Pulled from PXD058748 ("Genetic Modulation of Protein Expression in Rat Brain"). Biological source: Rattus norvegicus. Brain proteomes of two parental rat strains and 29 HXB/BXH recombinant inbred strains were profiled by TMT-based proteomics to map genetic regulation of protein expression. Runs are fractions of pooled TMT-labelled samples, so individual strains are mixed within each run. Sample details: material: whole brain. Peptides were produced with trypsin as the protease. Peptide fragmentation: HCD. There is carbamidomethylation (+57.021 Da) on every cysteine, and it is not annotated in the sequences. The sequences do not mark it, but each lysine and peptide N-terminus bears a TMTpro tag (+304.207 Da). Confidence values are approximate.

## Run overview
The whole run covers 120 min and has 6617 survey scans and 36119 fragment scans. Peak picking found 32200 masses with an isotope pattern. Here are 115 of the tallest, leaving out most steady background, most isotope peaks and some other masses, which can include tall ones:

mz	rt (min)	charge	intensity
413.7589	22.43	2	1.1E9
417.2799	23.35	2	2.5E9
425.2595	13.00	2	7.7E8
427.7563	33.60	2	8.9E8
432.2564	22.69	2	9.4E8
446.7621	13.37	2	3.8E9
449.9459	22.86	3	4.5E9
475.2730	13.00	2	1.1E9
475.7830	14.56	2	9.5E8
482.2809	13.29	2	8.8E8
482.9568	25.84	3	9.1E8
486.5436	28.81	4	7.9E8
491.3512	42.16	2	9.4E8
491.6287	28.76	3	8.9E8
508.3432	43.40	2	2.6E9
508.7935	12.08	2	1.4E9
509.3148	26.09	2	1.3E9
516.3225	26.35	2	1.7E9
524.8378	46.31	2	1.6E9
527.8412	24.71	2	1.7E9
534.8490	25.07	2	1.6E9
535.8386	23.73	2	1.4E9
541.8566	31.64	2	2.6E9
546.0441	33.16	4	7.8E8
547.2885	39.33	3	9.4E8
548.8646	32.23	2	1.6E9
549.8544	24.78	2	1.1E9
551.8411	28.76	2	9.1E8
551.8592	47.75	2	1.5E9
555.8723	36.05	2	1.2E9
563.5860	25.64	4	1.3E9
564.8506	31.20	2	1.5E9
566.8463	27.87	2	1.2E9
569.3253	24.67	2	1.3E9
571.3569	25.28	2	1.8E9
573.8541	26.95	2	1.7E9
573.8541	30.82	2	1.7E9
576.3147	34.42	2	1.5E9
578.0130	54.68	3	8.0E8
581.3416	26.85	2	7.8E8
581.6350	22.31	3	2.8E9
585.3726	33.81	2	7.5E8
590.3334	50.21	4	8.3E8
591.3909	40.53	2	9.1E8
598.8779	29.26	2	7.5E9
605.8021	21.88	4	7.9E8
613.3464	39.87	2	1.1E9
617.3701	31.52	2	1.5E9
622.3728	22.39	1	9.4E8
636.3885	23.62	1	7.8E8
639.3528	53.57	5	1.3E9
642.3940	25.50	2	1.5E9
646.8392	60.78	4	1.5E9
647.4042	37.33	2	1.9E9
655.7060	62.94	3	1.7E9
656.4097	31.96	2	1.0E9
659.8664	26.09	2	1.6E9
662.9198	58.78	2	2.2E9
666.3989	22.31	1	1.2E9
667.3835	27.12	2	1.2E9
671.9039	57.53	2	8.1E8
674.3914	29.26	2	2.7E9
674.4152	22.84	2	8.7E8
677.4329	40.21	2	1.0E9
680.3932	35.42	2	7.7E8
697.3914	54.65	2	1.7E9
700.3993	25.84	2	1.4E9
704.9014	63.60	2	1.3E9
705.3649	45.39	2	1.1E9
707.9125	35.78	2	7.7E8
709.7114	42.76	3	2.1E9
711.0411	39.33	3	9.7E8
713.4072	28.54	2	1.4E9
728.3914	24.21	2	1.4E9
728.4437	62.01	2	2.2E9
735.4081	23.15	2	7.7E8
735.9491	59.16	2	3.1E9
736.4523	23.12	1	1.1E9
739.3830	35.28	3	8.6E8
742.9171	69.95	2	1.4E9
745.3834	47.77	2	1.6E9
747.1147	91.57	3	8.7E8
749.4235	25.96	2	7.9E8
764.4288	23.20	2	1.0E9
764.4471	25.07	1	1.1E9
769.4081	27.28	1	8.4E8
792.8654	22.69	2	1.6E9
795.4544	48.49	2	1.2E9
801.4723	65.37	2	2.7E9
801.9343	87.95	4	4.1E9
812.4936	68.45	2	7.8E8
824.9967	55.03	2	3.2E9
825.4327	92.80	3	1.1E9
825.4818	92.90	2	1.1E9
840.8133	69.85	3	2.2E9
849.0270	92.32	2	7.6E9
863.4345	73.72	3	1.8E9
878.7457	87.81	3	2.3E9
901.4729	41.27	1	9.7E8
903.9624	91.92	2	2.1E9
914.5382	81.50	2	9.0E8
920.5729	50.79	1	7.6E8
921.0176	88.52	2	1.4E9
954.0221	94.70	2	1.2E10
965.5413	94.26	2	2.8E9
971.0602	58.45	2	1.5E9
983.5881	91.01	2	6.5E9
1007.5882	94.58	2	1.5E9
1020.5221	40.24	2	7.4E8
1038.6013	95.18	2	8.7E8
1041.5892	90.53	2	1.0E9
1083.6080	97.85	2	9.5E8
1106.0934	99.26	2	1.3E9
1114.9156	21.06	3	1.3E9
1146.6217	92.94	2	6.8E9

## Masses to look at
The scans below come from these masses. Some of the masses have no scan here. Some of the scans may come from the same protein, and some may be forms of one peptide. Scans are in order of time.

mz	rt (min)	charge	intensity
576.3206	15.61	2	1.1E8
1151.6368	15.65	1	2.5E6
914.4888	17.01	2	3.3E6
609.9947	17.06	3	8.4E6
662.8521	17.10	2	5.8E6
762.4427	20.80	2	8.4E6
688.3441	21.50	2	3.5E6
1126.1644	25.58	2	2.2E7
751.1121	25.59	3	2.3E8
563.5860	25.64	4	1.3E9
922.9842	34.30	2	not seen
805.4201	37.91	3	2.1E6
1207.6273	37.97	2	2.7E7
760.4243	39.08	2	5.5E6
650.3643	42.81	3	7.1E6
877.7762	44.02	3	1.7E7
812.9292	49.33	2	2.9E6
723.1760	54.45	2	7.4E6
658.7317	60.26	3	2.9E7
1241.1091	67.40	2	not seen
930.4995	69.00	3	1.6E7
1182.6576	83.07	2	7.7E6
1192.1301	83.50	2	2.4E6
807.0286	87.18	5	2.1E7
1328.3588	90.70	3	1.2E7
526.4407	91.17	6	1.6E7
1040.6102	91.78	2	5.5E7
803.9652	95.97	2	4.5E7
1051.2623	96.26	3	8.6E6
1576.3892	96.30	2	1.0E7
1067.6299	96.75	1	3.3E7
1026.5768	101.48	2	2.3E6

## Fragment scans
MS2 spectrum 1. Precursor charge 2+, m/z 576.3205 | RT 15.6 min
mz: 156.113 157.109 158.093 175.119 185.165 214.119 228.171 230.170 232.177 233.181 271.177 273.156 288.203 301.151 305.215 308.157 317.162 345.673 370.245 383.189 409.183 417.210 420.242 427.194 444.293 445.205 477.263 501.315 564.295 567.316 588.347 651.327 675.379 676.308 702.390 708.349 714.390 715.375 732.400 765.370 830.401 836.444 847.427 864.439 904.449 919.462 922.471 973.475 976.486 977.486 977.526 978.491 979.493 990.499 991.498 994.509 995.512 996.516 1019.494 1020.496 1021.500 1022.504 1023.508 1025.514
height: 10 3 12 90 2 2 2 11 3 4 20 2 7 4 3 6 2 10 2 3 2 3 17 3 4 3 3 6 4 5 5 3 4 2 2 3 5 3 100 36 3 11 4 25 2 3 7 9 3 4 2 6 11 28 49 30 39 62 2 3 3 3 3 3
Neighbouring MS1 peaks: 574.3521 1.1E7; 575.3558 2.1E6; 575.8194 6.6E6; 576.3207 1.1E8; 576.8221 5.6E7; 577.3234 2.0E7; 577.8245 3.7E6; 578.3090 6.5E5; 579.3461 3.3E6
Rank 1: DGSSGGVIR (firm)
Source protein: Proteasome subunit beta type-6 (Psmb6, P28073)
Annotation: y1 at 175.12, y2 at 288.20, y4 at 444.29, y5 at 501.32, y6 at 588.35, y7 at 675.38, y8 at 732.40, b1 at 420.24, b2 at 477.26, b3 at 564.30, b4 at 651.33, b5 at 708.35, b6 at 765.37, b7 at 864.44, b8 at 977.53, y1-H2O at 157.11, y1-NH3 at 158.09, y2-NH3 at 271.18, y3-NH3 at 370.25, y8-H2O at 714.39, y8-NH3 at 715.38, a7 at 836.44, precursor-H2O++ at 567.32, internal GGV at 214.12, internal SGGV at 301.15, tag ion at 305.22

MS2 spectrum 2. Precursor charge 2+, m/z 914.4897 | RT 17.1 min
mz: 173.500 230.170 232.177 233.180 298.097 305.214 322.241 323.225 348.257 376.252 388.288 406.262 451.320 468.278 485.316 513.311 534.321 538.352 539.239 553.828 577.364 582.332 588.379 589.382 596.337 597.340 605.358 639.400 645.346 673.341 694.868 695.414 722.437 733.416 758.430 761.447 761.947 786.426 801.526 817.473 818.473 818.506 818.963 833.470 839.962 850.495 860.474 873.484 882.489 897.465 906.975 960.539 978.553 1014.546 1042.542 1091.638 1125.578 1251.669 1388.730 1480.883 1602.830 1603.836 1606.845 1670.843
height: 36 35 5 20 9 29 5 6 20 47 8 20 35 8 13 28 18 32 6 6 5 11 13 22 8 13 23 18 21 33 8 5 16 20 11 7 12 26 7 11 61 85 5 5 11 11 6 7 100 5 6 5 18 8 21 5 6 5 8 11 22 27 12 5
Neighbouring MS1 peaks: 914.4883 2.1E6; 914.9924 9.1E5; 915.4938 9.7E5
Rank 1: AHCIQQM[Oxidation]TSK (firm)
Source protein: Septin-5 (Septin5, Q9JJM9)
Annotation: y1 at 451.32, y2 at 538.35, y3 at 639.40, b1 at 376.25, b2 at 513.31, b3 at 673.34, b4 at 786.43, b6 at 1042.54, y4-CH4SO at 722.44, y5-CH4SO at 850.50, y6-CH4SO at 978.55, y7-CH4SO at 1091.64, y8-CH4SO at 1251.67, y9-CH4SO at 1388.73, b5-NH3 at 897.47, b7-CH4SO at 1125.58, a1 at 348.26, a2 at 485.32, a3 at 645.35, a4 at 758.43, a6 at 1014.55, precursor-CH4SO++ at 882.49, internal HCIQ at 539.24, tag ion at 305.21

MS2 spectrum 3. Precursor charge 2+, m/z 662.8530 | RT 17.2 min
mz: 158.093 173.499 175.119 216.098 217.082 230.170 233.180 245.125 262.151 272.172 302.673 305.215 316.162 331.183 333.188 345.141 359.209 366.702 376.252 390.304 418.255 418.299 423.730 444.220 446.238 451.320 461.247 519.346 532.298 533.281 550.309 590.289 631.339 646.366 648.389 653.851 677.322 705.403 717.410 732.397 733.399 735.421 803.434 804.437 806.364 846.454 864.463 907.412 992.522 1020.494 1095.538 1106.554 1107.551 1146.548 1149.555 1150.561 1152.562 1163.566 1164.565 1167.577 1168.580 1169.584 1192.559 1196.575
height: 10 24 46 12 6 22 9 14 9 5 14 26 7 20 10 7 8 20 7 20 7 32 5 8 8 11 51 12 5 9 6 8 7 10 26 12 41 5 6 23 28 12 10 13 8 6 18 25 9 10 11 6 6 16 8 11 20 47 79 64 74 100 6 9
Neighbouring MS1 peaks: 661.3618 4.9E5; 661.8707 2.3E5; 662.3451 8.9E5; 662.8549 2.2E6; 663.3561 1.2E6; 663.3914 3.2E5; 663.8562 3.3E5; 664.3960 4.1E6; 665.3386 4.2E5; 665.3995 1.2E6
Rank 1: LTESEQASR (firm)
Source protein: Nuclear mitotic apparatus protein 1 (Numa1, F1LW91)
Annotation: y1 at 175.12, y2 at 262.15, y3 at 333.19, y4 at 461.25, y5 at 590.29, y6 at 677.32, y7 at 806.36, y8 at 907.41, b1 at 418.30, b2 at 519.35, b3 at 648.39, b4 at 735.42, b5 at 864.46, b6 at 992.52, y1-NH3 at 158.09, y2-NH3 at 245.13, y3-NH3 at 316.16, y4-NH3 at 444.22, b4-H2O at 717.41, b5-H2O at 846.45, a1 at 390.30, precursor-H2O++ at 653.85, internal SEQ at 345.14, tag ion at 305.22

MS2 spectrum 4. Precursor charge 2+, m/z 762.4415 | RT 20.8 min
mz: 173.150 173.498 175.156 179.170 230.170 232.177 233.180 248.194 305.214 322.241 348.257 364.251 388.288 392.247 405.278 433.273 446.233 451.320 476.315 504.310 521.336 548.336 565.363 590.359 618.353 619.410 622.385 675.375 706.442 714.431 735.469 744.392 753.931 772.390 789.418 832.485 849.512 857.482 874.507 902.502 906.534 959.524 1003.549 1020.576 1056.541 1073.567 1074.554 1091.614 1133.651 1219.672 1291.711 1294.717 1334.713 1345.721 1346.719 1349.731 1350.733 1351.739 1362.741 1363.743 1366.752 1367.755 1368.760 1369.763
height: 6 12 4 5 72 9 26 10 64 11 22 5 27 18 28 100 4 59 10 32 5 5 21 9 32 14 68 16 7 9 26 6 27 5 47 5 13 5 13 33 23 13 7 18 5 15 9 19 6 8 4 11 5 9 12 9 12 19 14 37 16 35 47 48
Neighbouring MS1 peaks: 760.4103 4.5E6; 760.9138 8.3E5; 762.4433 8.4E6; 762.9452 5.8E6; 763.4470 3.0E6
Rank 1: QANGNLGNK (firm)
Source protein: Ankyrin 1 (Ank1, A0A8I5ZJ94)
Annotation: y1 at 451.32, y2 at 565.36, y3 at 622.39, y4 at 735.47, y5 at 849.51, y6 at 906.53, y7 at 1020.58, y8 at 1091.61, b1 at 433.27, b2 at 504.31, b3 at 618.35, b4 at 675.38, b5 at 789.42, b6 at 902.50, b7 at 959.52, b8 at 1073.57, y2-NH3 at 548.34, y5-NH3 at 832.49, y7-NH3 at 1003.55, b5-NH3 at 772.39, b8-NH3 at 1056.54, a1 at 405.28, a2 at 476.32, a3 at 590.36, a6 at 874.51, precursor-NH3++ at 753.93, tag ion at 305.21

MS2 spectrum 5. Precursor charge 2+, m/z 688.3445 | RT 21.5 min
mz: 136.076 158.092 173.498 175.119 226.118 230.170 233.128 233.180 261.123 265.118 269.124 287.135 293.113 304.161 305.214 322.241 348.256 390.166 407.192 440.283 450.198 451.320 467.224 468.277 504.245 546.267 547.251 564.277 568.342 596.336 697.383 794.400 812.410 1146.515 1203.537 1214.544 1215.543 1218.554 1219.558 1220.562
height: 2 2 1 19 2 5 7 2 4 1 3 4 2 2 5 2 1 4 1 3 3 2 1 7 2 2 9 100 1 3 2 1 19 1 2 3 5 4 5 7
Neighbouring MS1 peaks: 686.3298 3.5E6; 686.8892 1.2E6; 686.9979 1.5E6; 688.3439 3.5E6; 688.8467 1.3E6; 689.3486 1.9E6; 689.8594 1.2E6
Rank 1: YQTDPYER (firm)
Source protein: Peptidyl-prolyl cis-trans isomerase (Ppil4, D4AEG3)
Annotation: y1 at 175.12, y2 at 304.16, y3 at 467.22, y4 at 564.28, b1 at 468.28, b2 at 596.34, b3 at 697.38, b4 at 812.41, y1-NH3 at 158.09, y2-NH3 at 287.14, y3-NH3 at 450.20, y4-H2O at 546.27, y4-NH3 at 547.25, b4-H2O at 794.40, a1 at 440.28, a2 at 568.34, internal PY-CO at 233.13, internal PY at 261.12, internal YE-CO at 265.12, internal YE at 293.11, internal PYE at 390.17, immonium Y at 136.08, tag ion at 305.21

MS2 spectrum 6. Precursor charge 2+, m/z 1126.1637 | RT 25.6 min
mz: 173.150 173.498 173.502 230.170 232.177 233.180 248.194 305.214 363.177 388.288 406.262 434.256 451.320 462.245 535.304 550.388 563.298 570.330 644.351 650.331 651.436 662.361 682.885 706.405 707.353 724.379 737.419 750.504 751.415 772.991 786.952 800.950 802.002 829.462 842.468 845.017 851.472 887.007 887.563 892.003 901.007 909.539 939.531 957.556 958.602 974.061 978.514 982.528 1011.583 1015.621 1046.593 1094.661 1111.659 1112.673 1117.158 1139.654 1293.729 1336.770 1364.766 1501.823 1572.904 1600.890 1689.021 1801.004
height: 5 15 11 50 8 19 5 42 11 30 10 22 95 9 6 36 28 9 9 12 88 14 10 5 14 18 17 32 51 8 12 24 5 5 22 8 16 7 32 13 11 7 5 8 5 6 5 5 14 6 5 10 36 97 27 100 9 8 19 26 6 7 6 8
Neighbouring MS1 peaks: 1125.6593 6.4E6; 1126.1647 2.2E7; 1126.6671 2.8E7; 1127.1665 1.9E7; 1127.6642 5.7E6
Rank 1: EESGKPGAHVTVK (firm)
Source protein: Heterogeneous nuclear ribonucleoproteins A2/B1 (Hnrnpa2b1, A7VJC2)
Annotation: y1 at 451.32, y2 at 550.39, y3 at 651.44, y4 at 750.50, y5 at 887.56, y6 at 958.60, y7 at 1015.62, y8 at 1112.67, y9++ at 772.99, y11 at 1689.02, y11++ at 845.02, y12++ at 909.54, b1 at 434.26, b2 at 563.30, b3 at 650.33, b4 at 707.35, b5 at 1139.65, b7 at 1293.73, b8 at 1364.77, b8++ at 682.89, b9 at 1501.82, b9++ at 751.42, b10 at 1600.89, b10++ at 800.95, b11++ at 851.47, b12 at 1801.00, b12++ at 901.01, y8-H2O at 1094.66, b11-H2O++ at 842.47, b12-H2O++ at 892.00, a1 at 406.26, a2 at 535.30, a5 at 1111.66, a8 at 1336.77, a10 at 1572.90, precursor-H2O++ at 1117.16, internal PGAH at 363.18, internal PGAHV at 462.25, internal ESGK at 706.41, tag ion at 305.21

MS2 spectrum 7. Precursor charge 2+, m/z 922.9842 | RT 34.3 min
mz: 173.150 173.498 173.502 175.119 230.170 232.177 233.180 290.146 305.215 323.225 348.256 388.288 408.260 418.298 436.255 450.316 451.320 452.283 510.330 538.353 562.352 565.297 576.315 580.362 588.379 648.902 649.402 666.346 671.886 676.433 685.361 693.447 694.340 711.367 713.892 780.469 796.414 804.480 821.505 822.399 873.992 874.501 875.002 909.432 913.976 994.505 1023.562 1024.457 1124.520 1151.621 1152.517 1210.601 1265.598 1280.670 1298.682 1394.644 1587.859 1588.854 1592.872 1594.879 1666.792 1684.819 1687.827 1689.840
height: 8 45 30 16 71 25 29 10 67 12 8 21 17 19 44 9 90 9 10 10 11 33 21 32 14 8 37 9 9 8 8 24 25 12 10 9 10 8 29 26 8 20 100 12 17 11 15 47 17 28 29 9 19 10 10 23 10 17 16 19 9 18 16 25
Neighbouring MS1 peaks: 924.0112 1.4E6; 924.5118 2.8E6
Rank 1: MEEQSDQLEK (firm)
Source protein: Huntingtin-interacting protein 1-related protein (Hip1r, Q99PW9)
Annotation: y1 at 451.32, y2 at 580.36, y3 at 693.45, y4 at 821.51, y6 at 1023.56, y7 at 1151.62, y7++ at 576.32, y8 at 1280.67, b1 at 436.26, b2 at 565.30, b3 at 694.34, b4 at 822.40, b5 at 909.43, b6 at 1024.46, b7 at 1152.52, b8 at 1265.60, b9 at 1394.64, y2-H2O at 562.35, y4-NH3 at 804.48, a1 at 408.26, a3 at 666.35, a7 at 1124.52, precursor-H2O++ at 913.98, tag ion at 305.22

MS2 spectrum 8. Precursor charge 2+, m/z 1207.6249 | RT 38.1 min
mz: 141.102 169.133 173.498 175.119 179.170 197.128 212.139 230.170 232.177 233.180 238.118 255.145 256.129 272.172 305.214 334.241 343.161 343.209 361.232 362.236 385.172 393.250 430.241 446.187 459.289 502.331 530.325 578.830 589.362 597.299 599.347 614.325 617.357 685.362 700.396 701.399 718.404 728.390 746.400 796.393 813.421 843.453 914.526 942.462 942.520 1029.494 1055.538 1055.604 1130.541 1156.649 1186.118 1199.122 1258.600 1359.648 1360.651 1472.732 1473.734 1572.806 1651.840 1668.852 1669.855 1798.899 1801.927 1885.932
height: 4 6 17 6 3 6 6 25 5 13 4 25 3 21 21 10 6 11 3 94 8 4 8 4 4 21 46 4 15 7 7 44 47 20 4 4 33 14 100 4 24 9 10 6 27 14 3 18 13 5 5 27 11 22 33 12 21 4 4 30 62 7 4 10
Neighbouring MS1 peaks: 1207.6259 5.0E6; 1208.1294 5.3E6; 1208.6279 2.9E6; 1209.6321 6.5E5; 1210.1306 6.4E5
Rank 1: GPASEPVLTQTSEQAPSSAPR (firm)
Source protein: protein-tyrosine-phosphatase (Ptprd, A0ABK0LD14)
Annotation: y1 at 175.12, y2 at 272.17, y3 at 343.21, y4 at 430.24, y6 at 614.33, y7 at 685.36, y8 at 813.42, y9 at 942.46, y10 at 1029.49, y11 at 1130.54, y12 at 1258.60, y13 at 1359.65, y14 at 1472.73, y16 at 1668.85, b1 at 362.24, b2 at 459.29, b3 at 530.33, b4 at 617.36, b5 at 746.40, b6 at 843.45, b7 at 942.52, b8 at 1055.60, b9 at 1156.65, y2-NH3 at 255.15, y6-NH3 at 597.30, y8-NH3 at 796.39, y16-NH3 at 1651.84, b4-H2O at 599.35, b5-H2O at 728.39, a1 at 334.24, a3 at 502.33, a4 at 589.36, a5 at 718.40, a7 at 914.53, precursor-NH3++ at 1199.12, internal PV-CO at 169.13, internal PV at 197.13, internal PAS-H2O at 238.12, internal PAS at 256.13, internal APSS at 343.16, internal PASE at 385.17, internal QTSE at 446.19, tag ion at 305.21, y13 isotope at 1360.65, y14 isotope at 1473.73

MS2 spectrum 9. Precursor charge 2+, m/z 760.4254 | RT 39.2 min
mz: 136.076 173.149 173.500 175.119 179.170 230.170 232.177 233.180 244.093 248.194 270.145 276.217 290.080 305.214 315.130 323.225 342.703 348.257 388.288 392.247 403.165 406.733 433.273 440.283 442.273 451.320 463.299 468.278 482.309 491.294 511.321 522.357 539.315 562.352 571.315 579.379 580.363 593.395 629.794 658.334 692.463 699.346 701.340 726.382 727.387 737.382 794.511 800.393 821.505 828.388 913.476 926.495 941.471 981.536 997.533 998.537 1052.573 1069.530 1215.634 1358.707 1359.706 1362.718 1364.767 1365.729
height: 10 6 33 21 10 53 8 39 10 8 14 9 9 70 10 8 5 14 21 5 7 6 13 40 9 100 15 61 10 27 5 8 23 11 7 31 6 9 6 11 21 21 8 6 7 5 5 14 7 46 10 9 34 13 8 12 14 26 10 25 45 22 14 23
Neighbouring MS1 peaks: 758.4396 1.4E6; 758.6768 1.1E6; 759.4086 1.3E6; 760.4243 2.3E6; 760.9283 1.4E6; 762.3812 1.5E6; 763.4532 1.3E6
Rank 1: YACELQK (firm)
Source protein: Cx9C motif-containing protein 4 (Cmc4, A6KNC3)
Annotation: y1 at 451.32, y2 at 579.38, y3 at 692.46, y4 at 821.51, y5 at 981.54, y6 at 1052.57, b1 at 468.28, b2 at 539.32, b3 at 699.35, b4 at 828.39, b5 at 941.47, b6 at 1069.53, y2-NH3 at 562.35, a1 at 440.28, a2 at 511.32, a4 at 800.39, a5 at 913.48, internal CEL at 403.17, immonium Y at 136.08, tag ion at 305.21

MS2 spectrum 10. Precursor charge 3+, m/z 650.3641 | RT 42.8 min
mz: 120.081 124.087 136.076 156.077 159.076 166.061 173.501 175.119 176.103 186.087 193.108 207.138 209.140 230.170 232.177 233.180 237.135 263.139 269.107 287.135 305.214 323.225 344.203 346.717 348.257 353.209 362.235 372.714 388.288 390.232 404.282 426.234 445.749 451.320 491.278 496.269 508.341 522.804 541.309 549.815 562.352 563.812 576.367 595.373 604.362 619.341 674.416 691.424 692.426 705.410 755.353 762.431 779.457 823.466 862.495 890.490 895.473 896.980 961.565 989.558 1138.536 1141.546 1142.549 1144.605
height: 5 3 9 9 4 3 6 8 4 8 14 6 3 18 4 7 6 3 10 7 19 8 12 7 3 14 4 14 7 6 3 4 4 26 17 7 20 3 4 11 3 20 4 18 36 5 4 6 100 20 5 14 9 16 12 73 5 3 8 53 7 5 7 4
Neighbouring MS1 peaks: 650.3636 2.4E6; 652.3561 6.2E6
Rank 1: GEITGQVHMPSGK (firm)
Source protein: Filamin B (Flnb, A0A0G2JXT8)
Annotation: y1 at 451.32, y2 at 508.34, y3 at 595.37, y4 at 692.43, y4++ at 346.72, y5 at 823.47, b1 at 362.24, b2 at 491.28, b3 at 604.36, b4 at 705.41, b5 at 762.43, b6 at 890.49, b7 at 989.56, b8++ at 563.81, y4-H2O at 674.42, a3 at 576.37, a6 at 862.50, a7 at 961.57, internal TG at 159.08, internal GQ at 186.09, internal VH-CO at 209.14, internal VH at 237.14, internal HM at 269.11, internal TGQ at 287.14, tag ion at 305.21

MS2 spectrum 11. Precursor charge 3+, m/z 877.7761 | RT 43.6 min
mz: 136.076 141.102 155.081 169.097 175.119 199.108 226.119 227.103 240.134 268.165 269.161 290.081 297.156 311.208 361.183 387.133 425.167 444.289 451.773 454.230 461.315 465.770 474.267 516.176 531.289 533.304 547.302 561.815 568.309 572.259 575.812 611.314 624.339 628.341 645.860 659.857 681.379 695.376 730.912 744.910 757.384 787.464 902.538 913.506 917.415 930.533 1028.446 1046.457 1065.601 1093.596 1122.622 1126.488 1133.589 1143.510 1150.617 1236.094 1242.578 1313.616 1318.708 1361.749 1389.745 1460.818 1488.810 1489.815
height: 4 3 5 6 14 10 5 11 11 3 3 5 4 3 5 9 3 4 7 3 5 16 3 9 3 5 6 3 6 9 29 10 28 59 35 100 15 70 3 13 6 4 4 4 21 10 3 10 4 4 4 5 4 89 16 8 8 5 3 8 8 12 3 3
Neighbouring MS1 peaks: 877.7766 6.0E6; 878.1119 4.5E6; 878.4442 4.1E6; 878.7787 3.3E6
Rank 1: RPVSGEYGPAAVPECEPGLGER (firm)
Source protein: Family with sequence similarity 169, member A (Fam169a, A0A8I6G2A6)
Annotation: y1 at 175.12, y3 at 361.18, y4 at 474.27, y5 at 531.29, y6 at 628.34, y7 at 757.38, y8 at 917.42, y9 at 1046.46, y10 at 1143.51, y10++ at 572.26, y11 at 1242.58, y12 at 1313.62, b1 at 461.32, b6 at 930.53, b6++ at 465.77, b7 at 1093.60, b7++ at 547.30, b8 at 1150.62, b8++ at 575.81, b9++ at 624.34, b10 at 1318.71, b10++ at 659.86, b11 at 1389.75, b11++ at 695.38, b12 at 1488.81, b12++ at 744.91, y6-NH3 at 611.31, y9-H2O at 1028.45, y10-NH3 at 1126.49, b6-NH3 at 913.51, b8-NH3 at 1133.59, a6 at 902.54, a7 at 1065.60, a8 at 1122.62, a11 at 1361.75, a12 at 1460.82, internal PA-CO at 141.10, internal GP at 155.08, internal PA at 169.10, internal PE-CO at 199.11, internal GPA at 226.12, internal PE at 227.10, internal PAA at 240.13, internal AVP at 268.17, internal EC at 290.08, internal GPAA at 297.16, internal PEC at 387.13, internal PGLGE at 454.23, internal PECE at 516.18, immonium Y at 136.08, b12 isotope at 1489.82

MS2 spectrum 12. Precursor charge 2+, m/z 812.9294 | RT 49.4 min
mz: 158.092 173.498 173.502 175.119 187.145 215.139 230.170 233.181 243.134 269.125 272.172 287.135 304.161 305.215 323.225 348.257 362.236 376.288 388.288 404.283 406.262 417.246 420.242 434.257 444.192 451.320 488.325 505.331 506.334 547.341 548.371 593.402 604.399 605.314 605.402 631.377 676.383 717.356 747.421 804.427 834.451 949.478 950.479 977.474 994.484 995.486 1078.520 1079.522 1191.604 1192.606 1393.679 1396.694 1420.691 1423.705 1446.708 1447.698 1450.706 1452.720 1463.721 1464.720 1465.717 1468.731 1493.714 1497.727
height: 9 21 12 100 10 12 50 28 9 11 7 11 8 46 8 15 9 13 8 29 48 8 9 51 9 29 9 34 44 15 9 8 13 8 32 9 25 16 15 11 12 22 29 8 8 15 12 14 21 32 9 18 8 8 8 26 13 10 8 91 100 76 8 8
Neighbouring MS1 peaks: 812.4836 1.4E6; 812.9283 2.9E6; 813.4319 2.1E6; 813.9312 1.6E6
Rank 1: EIEASCITIER (firm)
Source protein: Ephrin type-A receptor 5 (Epha5, P54757)
Annotation: y1 at 175.12, y2 at 304.16, y3 at 417.25, y5 at 631.38, y8 at 949.48, y9 at 1078.52, y10 at 1191.60, b1 at 434.26, b2 at 547.34, b3 at 676.38, b4 at 747.42, b5 at 834.45, b6 at 994.48, y1-NH3 at 158.09, y2-NH3 at 287.14, a1 at 406.26, tag ion at 305.22, y9 isotope at 1079.52

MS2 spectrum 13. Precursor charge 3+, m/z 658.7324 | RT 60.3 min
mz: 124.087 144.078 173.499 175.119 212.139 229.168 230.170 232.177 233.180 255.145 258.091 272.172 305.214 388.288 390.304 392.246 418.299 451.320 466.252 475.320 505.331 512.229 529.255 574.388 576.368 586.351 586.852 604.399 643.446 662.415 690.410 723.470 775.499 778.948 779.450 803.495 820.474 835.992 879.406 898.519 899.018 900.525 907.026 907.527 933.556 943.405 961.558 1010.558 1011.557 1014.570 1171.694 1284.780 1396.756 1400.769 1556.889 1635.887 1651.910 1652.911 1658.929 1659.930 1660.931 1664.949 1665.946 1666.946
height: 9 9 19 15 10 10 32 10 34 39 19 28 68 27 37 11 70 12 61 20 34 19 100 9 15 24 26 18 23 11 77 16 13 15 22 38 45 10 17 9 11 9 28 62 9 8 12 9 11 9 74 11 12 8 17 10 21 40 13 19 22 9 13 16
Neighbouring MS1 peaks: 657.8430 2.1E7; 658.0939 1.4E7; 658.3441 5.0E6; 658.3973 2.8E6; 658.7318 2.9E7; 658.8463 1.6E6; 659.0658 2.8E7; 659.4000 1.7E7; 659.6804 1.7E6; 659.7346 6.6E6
Rank 1: IGTNLPLKPCPR (firm)
Source protein: Mitochondrial fission regulator 1-like (Mtfr1l, Q5XII9)
Annotation: y1 at 175.12, y2 at 272.17, y4 at 529.26, y5 at 961.56, y7 at 1171.69, y7++ at 586.35, y8 at 1284.78, y11 at 1556.89, y11++ at 778.95, b1 at 418.30, b2 at 475.32, b3 at 576.37, b4 at 690.41, b5 at 803.50, b8++ at 723.47, y2-NH3 at 255.15, y4-NH3 at 512.23, a1 at 390.30, a4 at 662.42, a5 at 775.50, internal PC at 258.09, internal PLK at 643.45, internal PLKPC at 900.53, tag ion at 305.21, y7++ isotope at 586.85, y11++ isotope at 779.45
Likely interfering peptide: SIVTDLVSQM[Oxidation]DPHGR, charge 3, m/z 659.02; its peaks: y4 at 466.25, b2 at 505.33, b3 at 604.40, b5 at 820.47, b6 at 933.56, y8 at 943.41

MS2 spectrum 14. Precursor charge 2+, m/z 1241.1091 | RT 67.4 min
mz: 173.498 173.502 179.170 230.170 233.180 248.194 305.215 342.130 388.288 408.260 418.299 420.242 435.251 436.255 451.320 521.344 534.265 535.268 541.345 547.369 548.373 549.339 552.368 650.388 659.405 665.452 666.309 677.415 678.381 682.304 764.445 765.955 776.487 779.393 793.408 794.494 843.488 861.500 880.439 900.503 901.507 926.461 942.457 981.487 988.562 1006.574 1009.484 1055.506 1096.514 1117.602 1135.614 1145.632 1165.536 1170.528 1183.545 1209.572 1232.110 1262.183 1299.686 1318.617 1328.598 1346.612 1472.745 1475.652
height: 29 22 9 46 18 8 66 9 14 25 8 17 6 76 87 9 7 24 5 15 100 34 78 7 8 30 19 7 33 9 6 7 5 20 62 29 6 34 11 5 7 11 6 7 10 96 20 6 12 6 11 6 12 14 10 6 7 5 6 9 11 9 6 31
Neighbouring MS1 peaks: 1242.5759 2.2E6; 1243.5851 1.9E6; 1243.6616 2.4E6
Rank 1: MLEDSESSYEPDELTK (firm)
Source protein: Neogenin (Neo1, P97603)
Annotation: y1 at 451.32, y2 at 552.37, y3 at 665.45, y4 at 794.49, y6 at 1006.57, y7 at 1135.61, y10 at 1472.75, b1 at 436.26, b2 at 549.34, b3 at 678.38, b4 at 793.41, b5 at 880.44, b6 at 1009.48, b7 at 1096.51, b8 at 1183.55, b9 at 1346.61, b10 at 1475.65, y4-H2O at 776.49, y6-H2O at 988.56, y7-H2O at 1117.60, b8-H2O at 1165.54, b9-H2O at 1328.60, a1 at 408.26, a2 at 521.34, a3 at 650.39, a6 at 981.49, a9 at 1318.62, precursor-H2O++ at 1232.11, internal EPD at 342.13, tag ion at 305.22

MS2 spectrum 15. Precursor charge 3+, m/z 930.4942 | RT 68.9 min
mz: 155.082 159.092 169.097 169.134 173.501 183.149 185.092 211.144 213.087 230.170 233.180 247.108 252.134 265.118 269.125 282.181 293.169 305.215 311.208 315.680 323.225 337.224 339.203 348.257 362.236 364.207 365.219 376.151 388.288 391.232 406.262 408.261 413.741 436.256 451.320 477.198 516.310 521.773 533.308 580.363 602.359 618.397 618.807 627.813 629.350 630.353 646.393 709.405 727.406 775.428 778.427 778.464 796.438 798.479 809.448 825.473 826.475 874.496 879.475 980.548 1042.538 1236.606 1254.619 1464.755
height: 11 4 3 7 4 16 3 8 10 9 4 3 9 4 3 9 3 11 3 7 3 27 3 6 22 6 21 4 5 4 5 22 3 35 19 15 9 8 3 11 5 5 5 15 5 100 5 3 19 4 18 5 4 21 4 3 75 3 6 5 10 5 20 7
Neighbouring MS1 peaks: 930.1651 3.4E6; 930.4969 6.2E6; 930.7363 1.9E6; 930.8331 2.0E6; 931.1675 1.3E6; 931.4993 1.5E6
Rank 1: GPGNPVPGPLAPLPDYM[Oxidation]SEEK (firm)
Source protein: Pre-mRNA-processing-splicing factor 8 (Prpf8, G3V6H2)
Annotation: y1 at 451.32, y2 at 580.36, y3 at 709.41, y4 at 796.44, b1 at 362.24, b3 at 516.31, b4 at 630.35, b5 at 727.41, b6 at 826.48, b8 at 980.55, y4-H2O at 778.43, y5-CH4SO at 879.48, y6-CH4SO at 1042.54, y8-CH4SO at 1254.62, y10-CH4SO at 1464.76, b6-NH3 at 809.45, a4 at 602.36, a6 at 798.48, internal PG at 155.08, internal AP at 169.10, internal PL-CO at 183.15, internal PD-CO at 185.09, internal PL at 211.14, internal PD at 213.09, internal PGP at 252.13, internal PGN at 269.13, internal PLA at 282.18, internal GPLA at 339.20, internal PGPL at 365.22, internal PDY at 376.15, internal PGPLA at 436.26, internal PGPLAP at 533.31, tag ion at 305.22

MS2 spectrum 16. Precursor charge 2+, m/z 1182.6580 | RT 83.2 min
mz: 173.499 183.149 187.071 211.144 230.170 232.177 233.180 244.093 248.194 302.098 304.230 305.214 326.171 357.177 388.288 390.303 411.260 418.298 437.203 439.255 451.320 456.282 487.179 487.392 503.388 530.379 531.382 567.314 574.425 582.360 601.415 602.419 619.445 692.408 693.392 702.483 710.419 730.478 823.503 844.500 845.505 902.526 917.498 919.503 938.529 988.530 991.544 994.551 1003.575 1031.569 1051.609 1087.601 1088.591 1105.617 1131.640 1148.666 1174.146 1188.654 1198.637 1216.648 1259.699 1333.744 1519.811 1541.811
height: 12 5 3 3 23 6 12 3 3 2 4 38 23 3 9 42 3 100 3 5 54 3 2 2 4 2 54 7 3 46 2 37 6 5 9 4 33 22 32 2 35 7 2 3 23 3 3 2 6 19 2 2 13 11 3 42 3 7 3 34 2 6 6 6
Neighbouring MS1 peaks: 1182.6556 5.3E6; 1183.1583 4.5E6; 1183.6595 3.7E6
Rank 1: ILAQDGEGQPIDIQMK (firm)
Source protein: Filamin B (Flnb, A0A0G2JXT8)
Annotation: y1 at 451.32, y2 at 582.36, y3 at 710.42, y4 at 823.50, y5 at 938.53, y6 at 1051.61, y7 at 1148.67, y9 at 1333.74, y11 at 1519.81, b1 at 418.30, b2 at 531.38, b3 at 602.42, b4 at 730.48, b5 at 845.51, b6 at 902.53, b7 at 1031.57, b8 at 1088.59, b9 at 1216.65, b12 at 1541.81, y3-H2O at 692.41, y3-NH3 at 693.39, y7-NH3 at 1131.64, y8-NH3 at 1259.70, b9-H2O at 1198.64, a1 at 390.30, a2 at 503.39, a3 at 574.43, a4 at 702.48, a7 at 1003.58, a9 at 1188.65, precursor-NH3++ at 1174.15, internal PI-CO at 183.15, internal GE at 187.07, internal PI at 211.14, internal QD at 244.09, internal DGE at 302.10, internal PID at 326.17, internal DIQ at 357.18, internal PIDI at 439.26, internal PIDIQ at 567.31, tag ion at 305.21

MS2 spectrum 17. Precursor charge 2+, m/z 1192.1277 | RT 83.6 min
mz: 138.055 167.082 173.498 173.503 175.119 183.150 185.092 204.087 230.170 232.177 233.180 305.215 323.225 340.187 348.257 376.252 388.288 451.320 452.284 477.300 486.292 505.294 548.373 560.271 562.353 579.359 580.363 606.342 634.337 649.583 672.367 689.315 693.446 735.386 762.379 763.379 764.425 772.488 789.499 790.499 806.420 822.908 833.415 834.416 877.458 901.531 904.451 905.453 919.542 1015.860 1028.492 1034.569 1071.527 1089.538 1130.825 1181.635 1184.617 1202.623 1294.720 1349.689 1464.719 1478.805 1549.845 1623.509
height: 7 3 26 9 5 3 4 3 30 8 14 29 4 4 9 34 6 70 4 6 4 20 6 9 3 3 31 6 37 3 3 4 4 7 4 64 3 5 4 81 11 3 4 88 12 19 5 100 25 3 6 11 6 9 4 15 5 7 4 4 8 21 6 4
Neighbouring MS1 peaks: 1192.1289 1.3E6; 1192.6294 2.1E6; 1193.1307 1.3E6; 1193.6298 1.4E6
Rank 1: AEEEAAPSIFDEPLEK (firm)
Source protein: Leiomodin-1 (Lmod1, A0A0G2K0D3)
Annotation: y1 at 451.32, y2 at 580.36, y3 at 693.45, y4 at 790.50, y5 at 919.54, y6 at 1034.57, y7 at 1181.64, y8 at 1294.72, y10 at 1478.81, y11 at 1549.85, b1 at 376.25, b2 at 505.29, b3 at 634.34, b4 at 763.38, b5 at 834.42, b6 at 905.45, b8 at 1089.54, b9 at 1202.62, b10 at 1349.69, b11 at 1464.72, y2-H2O at 562.35, y4-H2O at 772.49, y5-H2O at 901.53, b8-H2O at 1071.53, b9-H2O at 1184.62, a1 at 348.26, a2 at 477.30, a3 at 606.34, a4 at 735.39, a5 at 806.42, a6 at 877.46, internal PS-H2O at 167.08, internal PS at 185.09, internal EPL at 340.19, internal PSIFD at 560.27, internal PSIFDE at 689.32, tag ion at 305.22

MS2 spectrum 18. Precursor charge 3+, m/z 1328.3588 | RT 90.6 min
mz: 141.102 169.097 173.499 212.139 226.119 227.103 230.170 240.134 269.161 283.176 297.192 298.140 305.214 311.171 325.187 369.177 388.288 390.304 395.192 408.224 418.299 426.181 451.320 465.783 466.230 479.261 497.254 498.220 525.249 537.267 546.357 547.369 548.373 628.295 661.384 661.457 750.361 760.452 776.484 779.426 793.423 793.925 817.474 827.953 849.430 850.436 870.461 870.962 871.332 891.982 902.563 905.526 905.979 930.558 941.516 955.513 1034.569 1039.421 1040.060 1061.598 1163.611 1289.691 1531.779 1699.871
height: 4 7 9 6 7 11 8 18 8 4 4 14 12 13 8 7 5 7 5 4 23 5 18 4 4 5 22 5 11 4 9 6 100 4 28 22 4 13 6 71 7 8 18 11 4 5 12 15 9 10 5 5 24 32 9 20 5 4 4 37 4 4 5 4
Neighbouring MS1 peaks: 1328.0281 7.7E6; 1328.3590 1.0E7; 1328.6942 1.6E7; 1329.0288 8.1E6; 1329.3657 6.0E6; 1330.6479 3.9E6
Rank 1: IQDVGLMPMGGM[Oxidation]VPGAVPAAAPAPEAAEEEDLPK (good) / IQDVGLMPM[Oxidation]GGMVPGAVPAAAPAPEAAEEEDLPK (speculative)
Positional isomers that this scan does not fully resolve.
Source protein: Large ribosomal subunit protein bL12m (Mrpl12, D3ZXF9)
Annotation for the leading candidate: y1 at 451.32, y2 at 548.37, y3 at 661.46, y4 at 776.48, y5 at 905.53, y6 at 1034.57, y7 at 1163.61, y11 at 1531.78, y13 at 1699.87, y13++ at 850.44, b1 at 418.30, b2 at 546.36, b3 at 661.38, b4 at 760.45, b5 at 817.47, b6 at 930.56, b7 at 1061.60, b9 at 1289.69, a1 at 390.30, a6 at 902.56, internal PA-CO at 141.10, internal PA at 169.10, internal PGA at 226.12, internal PE at 227.10, internal PAA at 240.13, internal APE at 298.14, internal PAAA at 311.17, internal VPGA at 325.19, internal APEA at 369.18, internal PAPE at 395.19, internal PAAAP at 408.22, internal PAPEA at 466.23, internal PAAAPA at 479.26, internal PEAAE at 498.22, internal PAPEAA at 537.27, tag ion at 305.21

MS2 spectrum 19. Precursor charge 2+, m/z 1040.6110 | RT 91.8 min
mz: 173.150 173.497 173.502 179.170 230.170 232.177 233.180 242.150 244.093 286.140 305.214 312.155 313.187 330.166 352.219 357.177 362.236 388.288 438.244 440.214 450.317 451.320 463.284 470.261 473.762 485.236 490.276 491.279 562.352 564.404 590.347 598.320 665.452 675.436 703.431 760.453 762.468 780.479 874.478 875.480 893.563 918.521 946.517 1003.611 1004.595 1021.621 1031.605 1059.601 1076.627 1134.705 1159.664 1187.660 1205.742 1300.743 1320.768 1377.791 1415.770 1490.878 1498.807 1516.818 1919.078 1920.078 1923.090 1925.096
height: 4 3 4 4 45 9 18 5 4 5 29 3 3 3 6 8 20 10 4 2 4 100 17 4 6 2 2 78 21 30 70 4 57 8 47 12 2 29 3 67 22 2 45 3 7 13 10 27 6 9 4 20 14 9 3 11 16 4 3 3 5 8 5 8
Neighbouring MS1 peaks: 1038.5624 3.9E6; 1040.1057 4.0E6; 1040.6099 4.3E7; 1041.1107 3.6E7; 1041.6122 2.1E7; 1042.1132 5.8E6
Rank 1: GEVLGDALQLDTLK (firm)
Source protein: Nuclear mitotic apparatus protein 1 (Numa1, F1LW91)
Annotation: y1 at 451.32, y2 at 564.40, y3 at 665.45, y4 at 780.48, y5 at 893.56, y6 at 1021.62, y7 at 1134.71, y8 at 1205.74, y9 at 1320.77, y10 at 1377.79, y11 at 1490.88, b1 at 362.24, b2 at 491.28, b3 at 590.35, b4 at 703.43, b5 at 760.45, b6 at 875.48, b7 at 946.52, b8 at 1059.60, b9 at 1187.66, b10 at 1300.74, b11 at 1415.77, b12 at 1516.82, y4-H2O at 762.47, y6-H2O at 1003.61, y6-NH3 at 1004.60, b12-H2O at 1498.81, a2 at 463.28, a3 at 562.35, a4 at 675.44, a7 at 918.52, a9 at 1159.66, precursor-H2O++ at 1031.61, internal LQ at 242.15, internal GDA at 244.09, internal LGD at 286.14, internal LDT-H2O at 312.16, internal ALQ at 313.19, internal LDT at 330.17, internal QLD at 357.18, internal LQLD at 470.26, tag ion at 305.21

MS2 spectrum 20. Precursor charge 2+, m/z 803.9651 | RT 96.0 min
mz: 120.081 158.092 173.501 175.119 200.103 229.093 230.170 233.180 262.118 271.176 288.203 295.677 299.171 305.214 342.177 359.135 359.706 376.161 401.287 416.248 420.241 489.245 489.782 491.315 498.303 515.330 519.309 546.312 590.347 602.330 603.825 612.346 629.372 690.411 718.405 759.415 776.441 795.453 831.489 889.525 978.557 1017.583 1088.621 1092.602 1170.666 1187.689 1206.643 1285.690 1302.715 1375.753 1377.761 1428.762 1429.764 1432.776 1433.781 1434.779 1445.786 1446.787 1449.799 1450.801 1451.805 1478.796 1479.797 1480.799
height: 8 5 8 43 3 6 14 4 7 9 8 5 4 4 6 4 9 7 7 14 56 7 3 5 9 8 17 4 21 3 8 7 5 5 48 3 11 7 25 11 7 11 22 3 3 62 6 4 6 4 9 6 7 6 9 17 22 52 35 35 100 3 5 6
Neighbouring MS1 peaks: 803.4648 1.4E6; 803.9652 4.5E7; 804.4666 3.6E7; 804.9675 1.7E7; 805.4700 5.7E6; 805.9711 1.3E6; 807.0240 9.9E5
Rank 1: DVAQIFNNILR (firm)
Source protein: Calcium binding protein 39 (Cab39, D3ZJ77)
Annotation: y1 at 175.12, y2 at 288.20, y3 at 401.29, y4 at 515.33, y5 at 629.37, y6 at 776.44, y7 at 889.53, y8 at 1017.58, y9 at 1088.62, y10 at 1187.69, b1 at 420.24, b2 at 519.31, b3 at 590.35, b4 at 718.41, b5 at 831.49, b6 at 978.56, b7 at 1092.60, b8 at 1206.64, y1-NH3 at 158.09, y2-NH3 at 271.18, y4-NH3 at 498.30, y5-NH3 at 612.35, y6-NH3 at 759.42, y10-NH3 at 1170.67, a2 at 491.32, a4 at 690.41, precursor-NH3++ at 795.45, internal AQ at 200.10, internal NN at 229.09, internal FN at 262.12, internal VAQ at 299.17, internal NNI at 342.18, internal FNN at 376.16, internal IFNN at 489.25, immonium F at 120.08, tag ion at 305.21

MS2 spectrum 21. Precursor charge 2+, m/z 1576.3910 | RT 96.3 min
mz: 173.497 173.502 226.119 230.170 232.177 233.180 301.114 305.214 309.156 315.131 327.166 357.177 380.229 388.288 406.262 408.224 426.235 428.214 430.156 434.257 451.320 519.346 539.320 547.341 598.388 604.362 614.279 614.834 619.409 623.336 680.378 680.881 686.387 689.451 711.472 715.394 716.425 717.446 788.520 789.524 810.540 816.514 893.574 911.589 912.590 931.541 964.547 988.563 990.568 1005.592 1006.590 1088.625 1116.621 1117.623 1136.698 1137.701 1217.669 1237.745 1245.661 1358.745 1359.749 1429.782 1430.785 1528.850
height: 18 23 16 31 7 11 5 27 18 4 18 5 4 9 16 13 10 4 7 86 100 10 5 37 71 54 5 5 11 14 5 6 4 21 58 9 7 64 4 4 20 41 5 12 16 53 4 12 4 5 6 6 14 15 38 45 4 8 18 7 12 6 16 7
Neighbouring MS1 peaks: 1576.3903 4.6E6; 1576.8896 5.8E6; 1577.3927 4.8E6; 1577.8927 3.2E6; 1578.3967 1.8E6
Rank 1: ELGLVDGQELAVADVTTPQTVLFK (firm)
Source protein: NEDD8-activating enzyme E1 catalytic subunit (Uba3, Q99MI7)
Annotation: y1 at 451.32, y2 at 598.39, y3 at 711.47, y4 at 810.54, y5 at 911.59, y7 at 1136.70, y8 at 1237.75, b1 at 434.26, b2 at 547.34, b3 at 604.36, b4 at 717.45, b5 at 816.51, b6 at 931.54, b7 at 988.56, b8 at 1116.62, b9 at 1245.66, b10 at 1358.75, b11 at 1429.78, b12 at 1528.85, y5-H2O at 893.57, a1 at 406.26, a2 at 519.35, a4 at 689.45, a5 at 788.52, a8 at 1088.63, a9 at 1217.67, internal PQ at 226.12, internal DGQ at 301.11, internal TPQ-H2O at 309.16, internal GQE at 315.13, internal TPQ at 327.17, internal AVAD at 357.18, internal PQTV at 426.24, internal GQEL at 428.21, internal DGQE at 430.16, internal PQTVL at 539.32, internal PQTVLF at 686.39, tag ion at 305.21, a5 isotope at 789.52, b8 isotope at 1117.62, y7 isotope at 1137.70

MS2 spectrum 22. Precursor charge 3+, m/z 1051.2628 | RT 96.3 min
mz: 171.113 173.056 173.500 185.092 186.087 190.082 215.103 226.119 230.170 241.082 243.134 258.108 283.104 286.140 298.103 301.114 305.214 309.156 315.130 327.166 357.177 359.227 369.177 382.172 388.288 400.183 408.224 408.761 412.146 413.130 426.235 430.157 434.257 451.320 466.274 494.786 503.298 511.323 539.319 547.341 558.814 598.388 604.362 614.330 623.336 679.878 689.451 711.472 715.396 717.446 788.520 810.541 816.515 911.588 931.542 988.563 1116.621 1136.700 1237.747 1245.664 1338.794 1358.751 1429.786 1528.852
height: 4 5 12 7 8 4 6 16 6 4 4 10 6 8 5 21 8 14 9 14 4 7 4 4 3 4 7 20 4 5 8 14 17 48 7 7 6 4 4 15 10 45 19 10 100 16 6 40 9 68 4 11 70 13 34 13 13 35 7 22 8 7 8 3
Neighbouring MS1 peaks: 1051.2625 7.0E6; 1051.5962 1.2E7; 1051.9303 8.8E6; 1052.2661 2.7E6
Same neutral mass as scan 21, at another charge and at about the same time. Recurring here: that scan's b12, y1, y2, y3, y4, y5, y7 and y8.
Rank 1: ELGLVDGQELAVADVTTPQTVLFK (firm)
Source protein: NEDD8-activating enzyme E1 catalytic subunit (Uba3, Q99MI7)
Annotation: y1 at 451.32, y2 at 598.39, y3 at 711.47, y4 at 810.54, y5 at 911.59, y7 at 1136.70, y8 at 1237.75, y9 at 1338.79, b1 at 434.26, b2 at 547.34, b3 at 604.36, b4 at 717.45, b5 at 816.52, b6 at 931.54, b7 at 988.56, b8 at 1116.62, b9 at 1245.66, b10 at 1358.75, b11 at 1429.79, b12 at 1528.85, y6-H2O++ at 511.32, a4 at 689.45, a5 at 788.52, internal LG at 171.11, internal DG at 173.06, internal GQ at 186.09, internal VD at 215.10, internal PQ at 226.12, internal EL at 243.13, internal QE at 258.11, internal VAD at 286.14, internal DGQ at 301.11, internal TPQ-H2O at 309.16, internal GQE at 315.13, internal TPQ at 327.17, internal AVAD at 357.18, internal VDGQ at 400.18, internal PQTV at 426.24, internal DGQE at 430.16, internal PQTVL at 539.32, tag ion at 305.21

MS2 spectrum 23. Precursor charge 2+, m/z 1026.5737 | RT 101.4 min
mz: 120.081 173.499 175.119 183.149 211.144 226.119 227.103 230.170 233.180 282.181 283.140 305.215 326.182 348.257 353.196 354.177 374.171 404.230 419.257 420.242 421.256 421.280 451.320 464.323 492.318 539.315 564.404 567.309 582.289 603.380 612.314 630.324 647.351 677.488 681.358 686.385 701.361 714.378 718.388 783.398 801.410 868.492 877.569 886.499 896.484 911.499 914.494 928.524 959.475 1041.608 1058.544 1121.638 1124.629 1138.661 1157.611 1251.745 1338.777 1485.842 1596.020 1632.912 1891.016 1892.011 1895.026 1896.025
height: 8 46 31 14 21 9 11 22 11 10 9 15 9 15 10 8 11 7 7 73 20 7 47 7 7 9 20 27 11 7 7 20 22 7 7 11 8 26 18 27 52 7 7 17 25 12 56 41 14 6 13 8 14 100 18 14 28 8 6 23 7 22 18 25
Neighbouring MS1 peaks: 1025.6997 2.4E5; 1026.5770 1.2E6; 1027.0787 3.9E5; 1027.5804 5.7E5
Rank 1: DFFSLPLPLAPEFVR (firm)
Source protein: BMP/retinoic acid-inducible neural-specific protein 2 (Brinp2, Q8K1M8)
Annotation: y1 at 175.12, y3 at 421.26, y5 at 647.35, y6 at 718.39, y8 at 928.52, y9 at 1041.61, y10 at 1138.66, y11 at 1251.75, y12 at 1338.78, y13 at 1485.84, y14 at 1632.91, b1 at 420.24, b2 at 567.31, b3 at 714.38, b4 at 801.41, b5 at 914.49, b7 at 1124.63, y3-NH3 at 404.23, y5-NH3 at 630.32, y6-NH3 at 701.36, y8-NH3 at 911.50, y10-NH3 at 1121.64, b4-H2O at 783.40, b5-H2O at 896.48, a2 at 539.32, a3 at 686.39, a5 at 886.50, internal LP-CO at 183.15, internal LP at 211.14, internal PE at 227.10, internal PLA at 282.18, internal PEF at 374.17, internal LPLP at 421.28, internal PLPLA at 492.32, immonium F at 120.08, tag ion at 305.22

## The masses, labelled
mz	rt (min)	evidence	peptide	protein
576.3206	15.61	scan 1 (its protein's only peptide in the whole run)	DGSSGGVIR	Psmb6 (rests on one peptide)
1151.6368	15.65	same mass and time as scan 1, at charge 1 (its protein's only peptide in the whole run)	DGSSGGVIR	Psmb6 (rests on one peptide)
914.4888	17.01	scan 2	AHCIQQM[Oxidation]TSK	Septin5
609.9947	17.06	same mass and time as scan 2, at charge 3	AHCIQQM[Oxidation]TSK	Septin5
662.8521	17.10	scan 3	LTESEQASR	Numa1
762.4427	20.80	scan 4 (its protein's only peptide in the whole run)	QANGNLGNK	Ank1 (rests on one peptide)
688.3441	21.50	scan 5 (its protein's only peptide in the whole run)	YQTDPYER	Ppil4 (rests on one peptide)
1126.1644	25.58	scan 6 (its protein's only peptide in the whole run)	EESGKPGAHVTVK	Hnrnpa2b1 (rests on one peptide)
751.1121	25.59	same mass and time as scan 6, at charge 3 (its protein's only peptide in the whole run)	EESGKPGAHVTVK	Hnrnpa2b1 (rests on one peptide)
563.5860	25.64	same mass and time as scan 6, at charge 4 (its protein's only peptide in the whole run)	EESGKPGAHVTVK	Hnrnpa2b1 (rests on one peptide)
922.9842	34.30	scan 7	MEEQSDQLEK	Hip1r
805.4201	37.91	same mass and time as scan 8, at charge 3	GPASEPVLTQTSEQAPSSAPR	Ptprd
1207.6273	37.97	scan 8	GPASEPVLTQTSEQAPSSAPR	Ptprd
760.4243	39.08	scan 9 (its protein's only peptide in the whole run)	YACELQK	Cmc4 (rests on one peptide)
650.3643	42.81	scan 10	GEITGQVHMPSGK	Flnb
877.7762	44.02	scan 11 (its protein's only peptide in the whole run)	RPVSGEYGPAAVPECEPGLGER	Fam169a (rests on one peptide)
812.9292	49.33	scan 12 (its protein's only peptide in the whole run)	EIEASCITIER	Epha5 (rests on one peptide)
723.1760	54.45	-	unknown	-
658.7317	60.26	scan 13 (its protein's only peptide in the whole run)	IGTNLPLKPCPR	Mtfr1l (rests on one peptide)
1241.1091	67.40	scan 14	MLEDSESSYEPDELTK	Neo1
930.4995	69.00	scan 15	GPGNPVPGPLAPLPDYM[Oxidation]SEEK	Prpf8
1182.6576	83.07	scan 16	ILAQDGEGQPIDIQMK	Flnb
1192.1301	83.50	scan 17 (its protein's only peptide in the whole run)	AEEEAAPSIFDEPLEK	Lmod1 (rests on one peptide)
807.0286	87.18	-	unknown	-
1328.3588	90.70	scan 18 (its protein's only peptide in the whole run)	IQDVGLMPMGGM[Oxidation]VPGAVPAAAPAPEAAEEEDLPK (site uncertain)	Mrpl12 (rests on one peptide)
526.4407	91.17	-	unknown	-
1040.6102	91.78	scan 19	GEVLGDALQLDTLK	Numa1
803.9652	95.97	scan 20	DVAQIFNNILR	Cab39
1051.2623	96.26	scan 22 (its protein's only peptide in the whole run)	ELGLVDGQELAVADVTTPQTVLFK	Uba3 (rests on one peptide)
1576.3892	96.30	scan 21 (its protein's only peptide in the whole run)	ELGLVDGQELAVADVTTPQTVLFK	Uba3 (rests on one peptide)
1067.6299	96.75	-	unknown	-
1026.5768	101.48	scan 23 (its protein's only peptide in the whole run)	DFFSLPLPLAPEFVR	Brinp2 (rests on one peptide)

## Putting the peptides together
- Scans 3 and 19: 2 peptides of Nuclear mitotic apparatus protein 1 (Numa1, F1LW91). These scans cover residues 404-417 and 1552-1560 of its 2106 residues.
- Scans 10 and 16: 2 peptides of Filamin B (Flnb, A0A0G2JXT8). These scans cover residues 682-697 and 1758-1770 of its 2602 residues.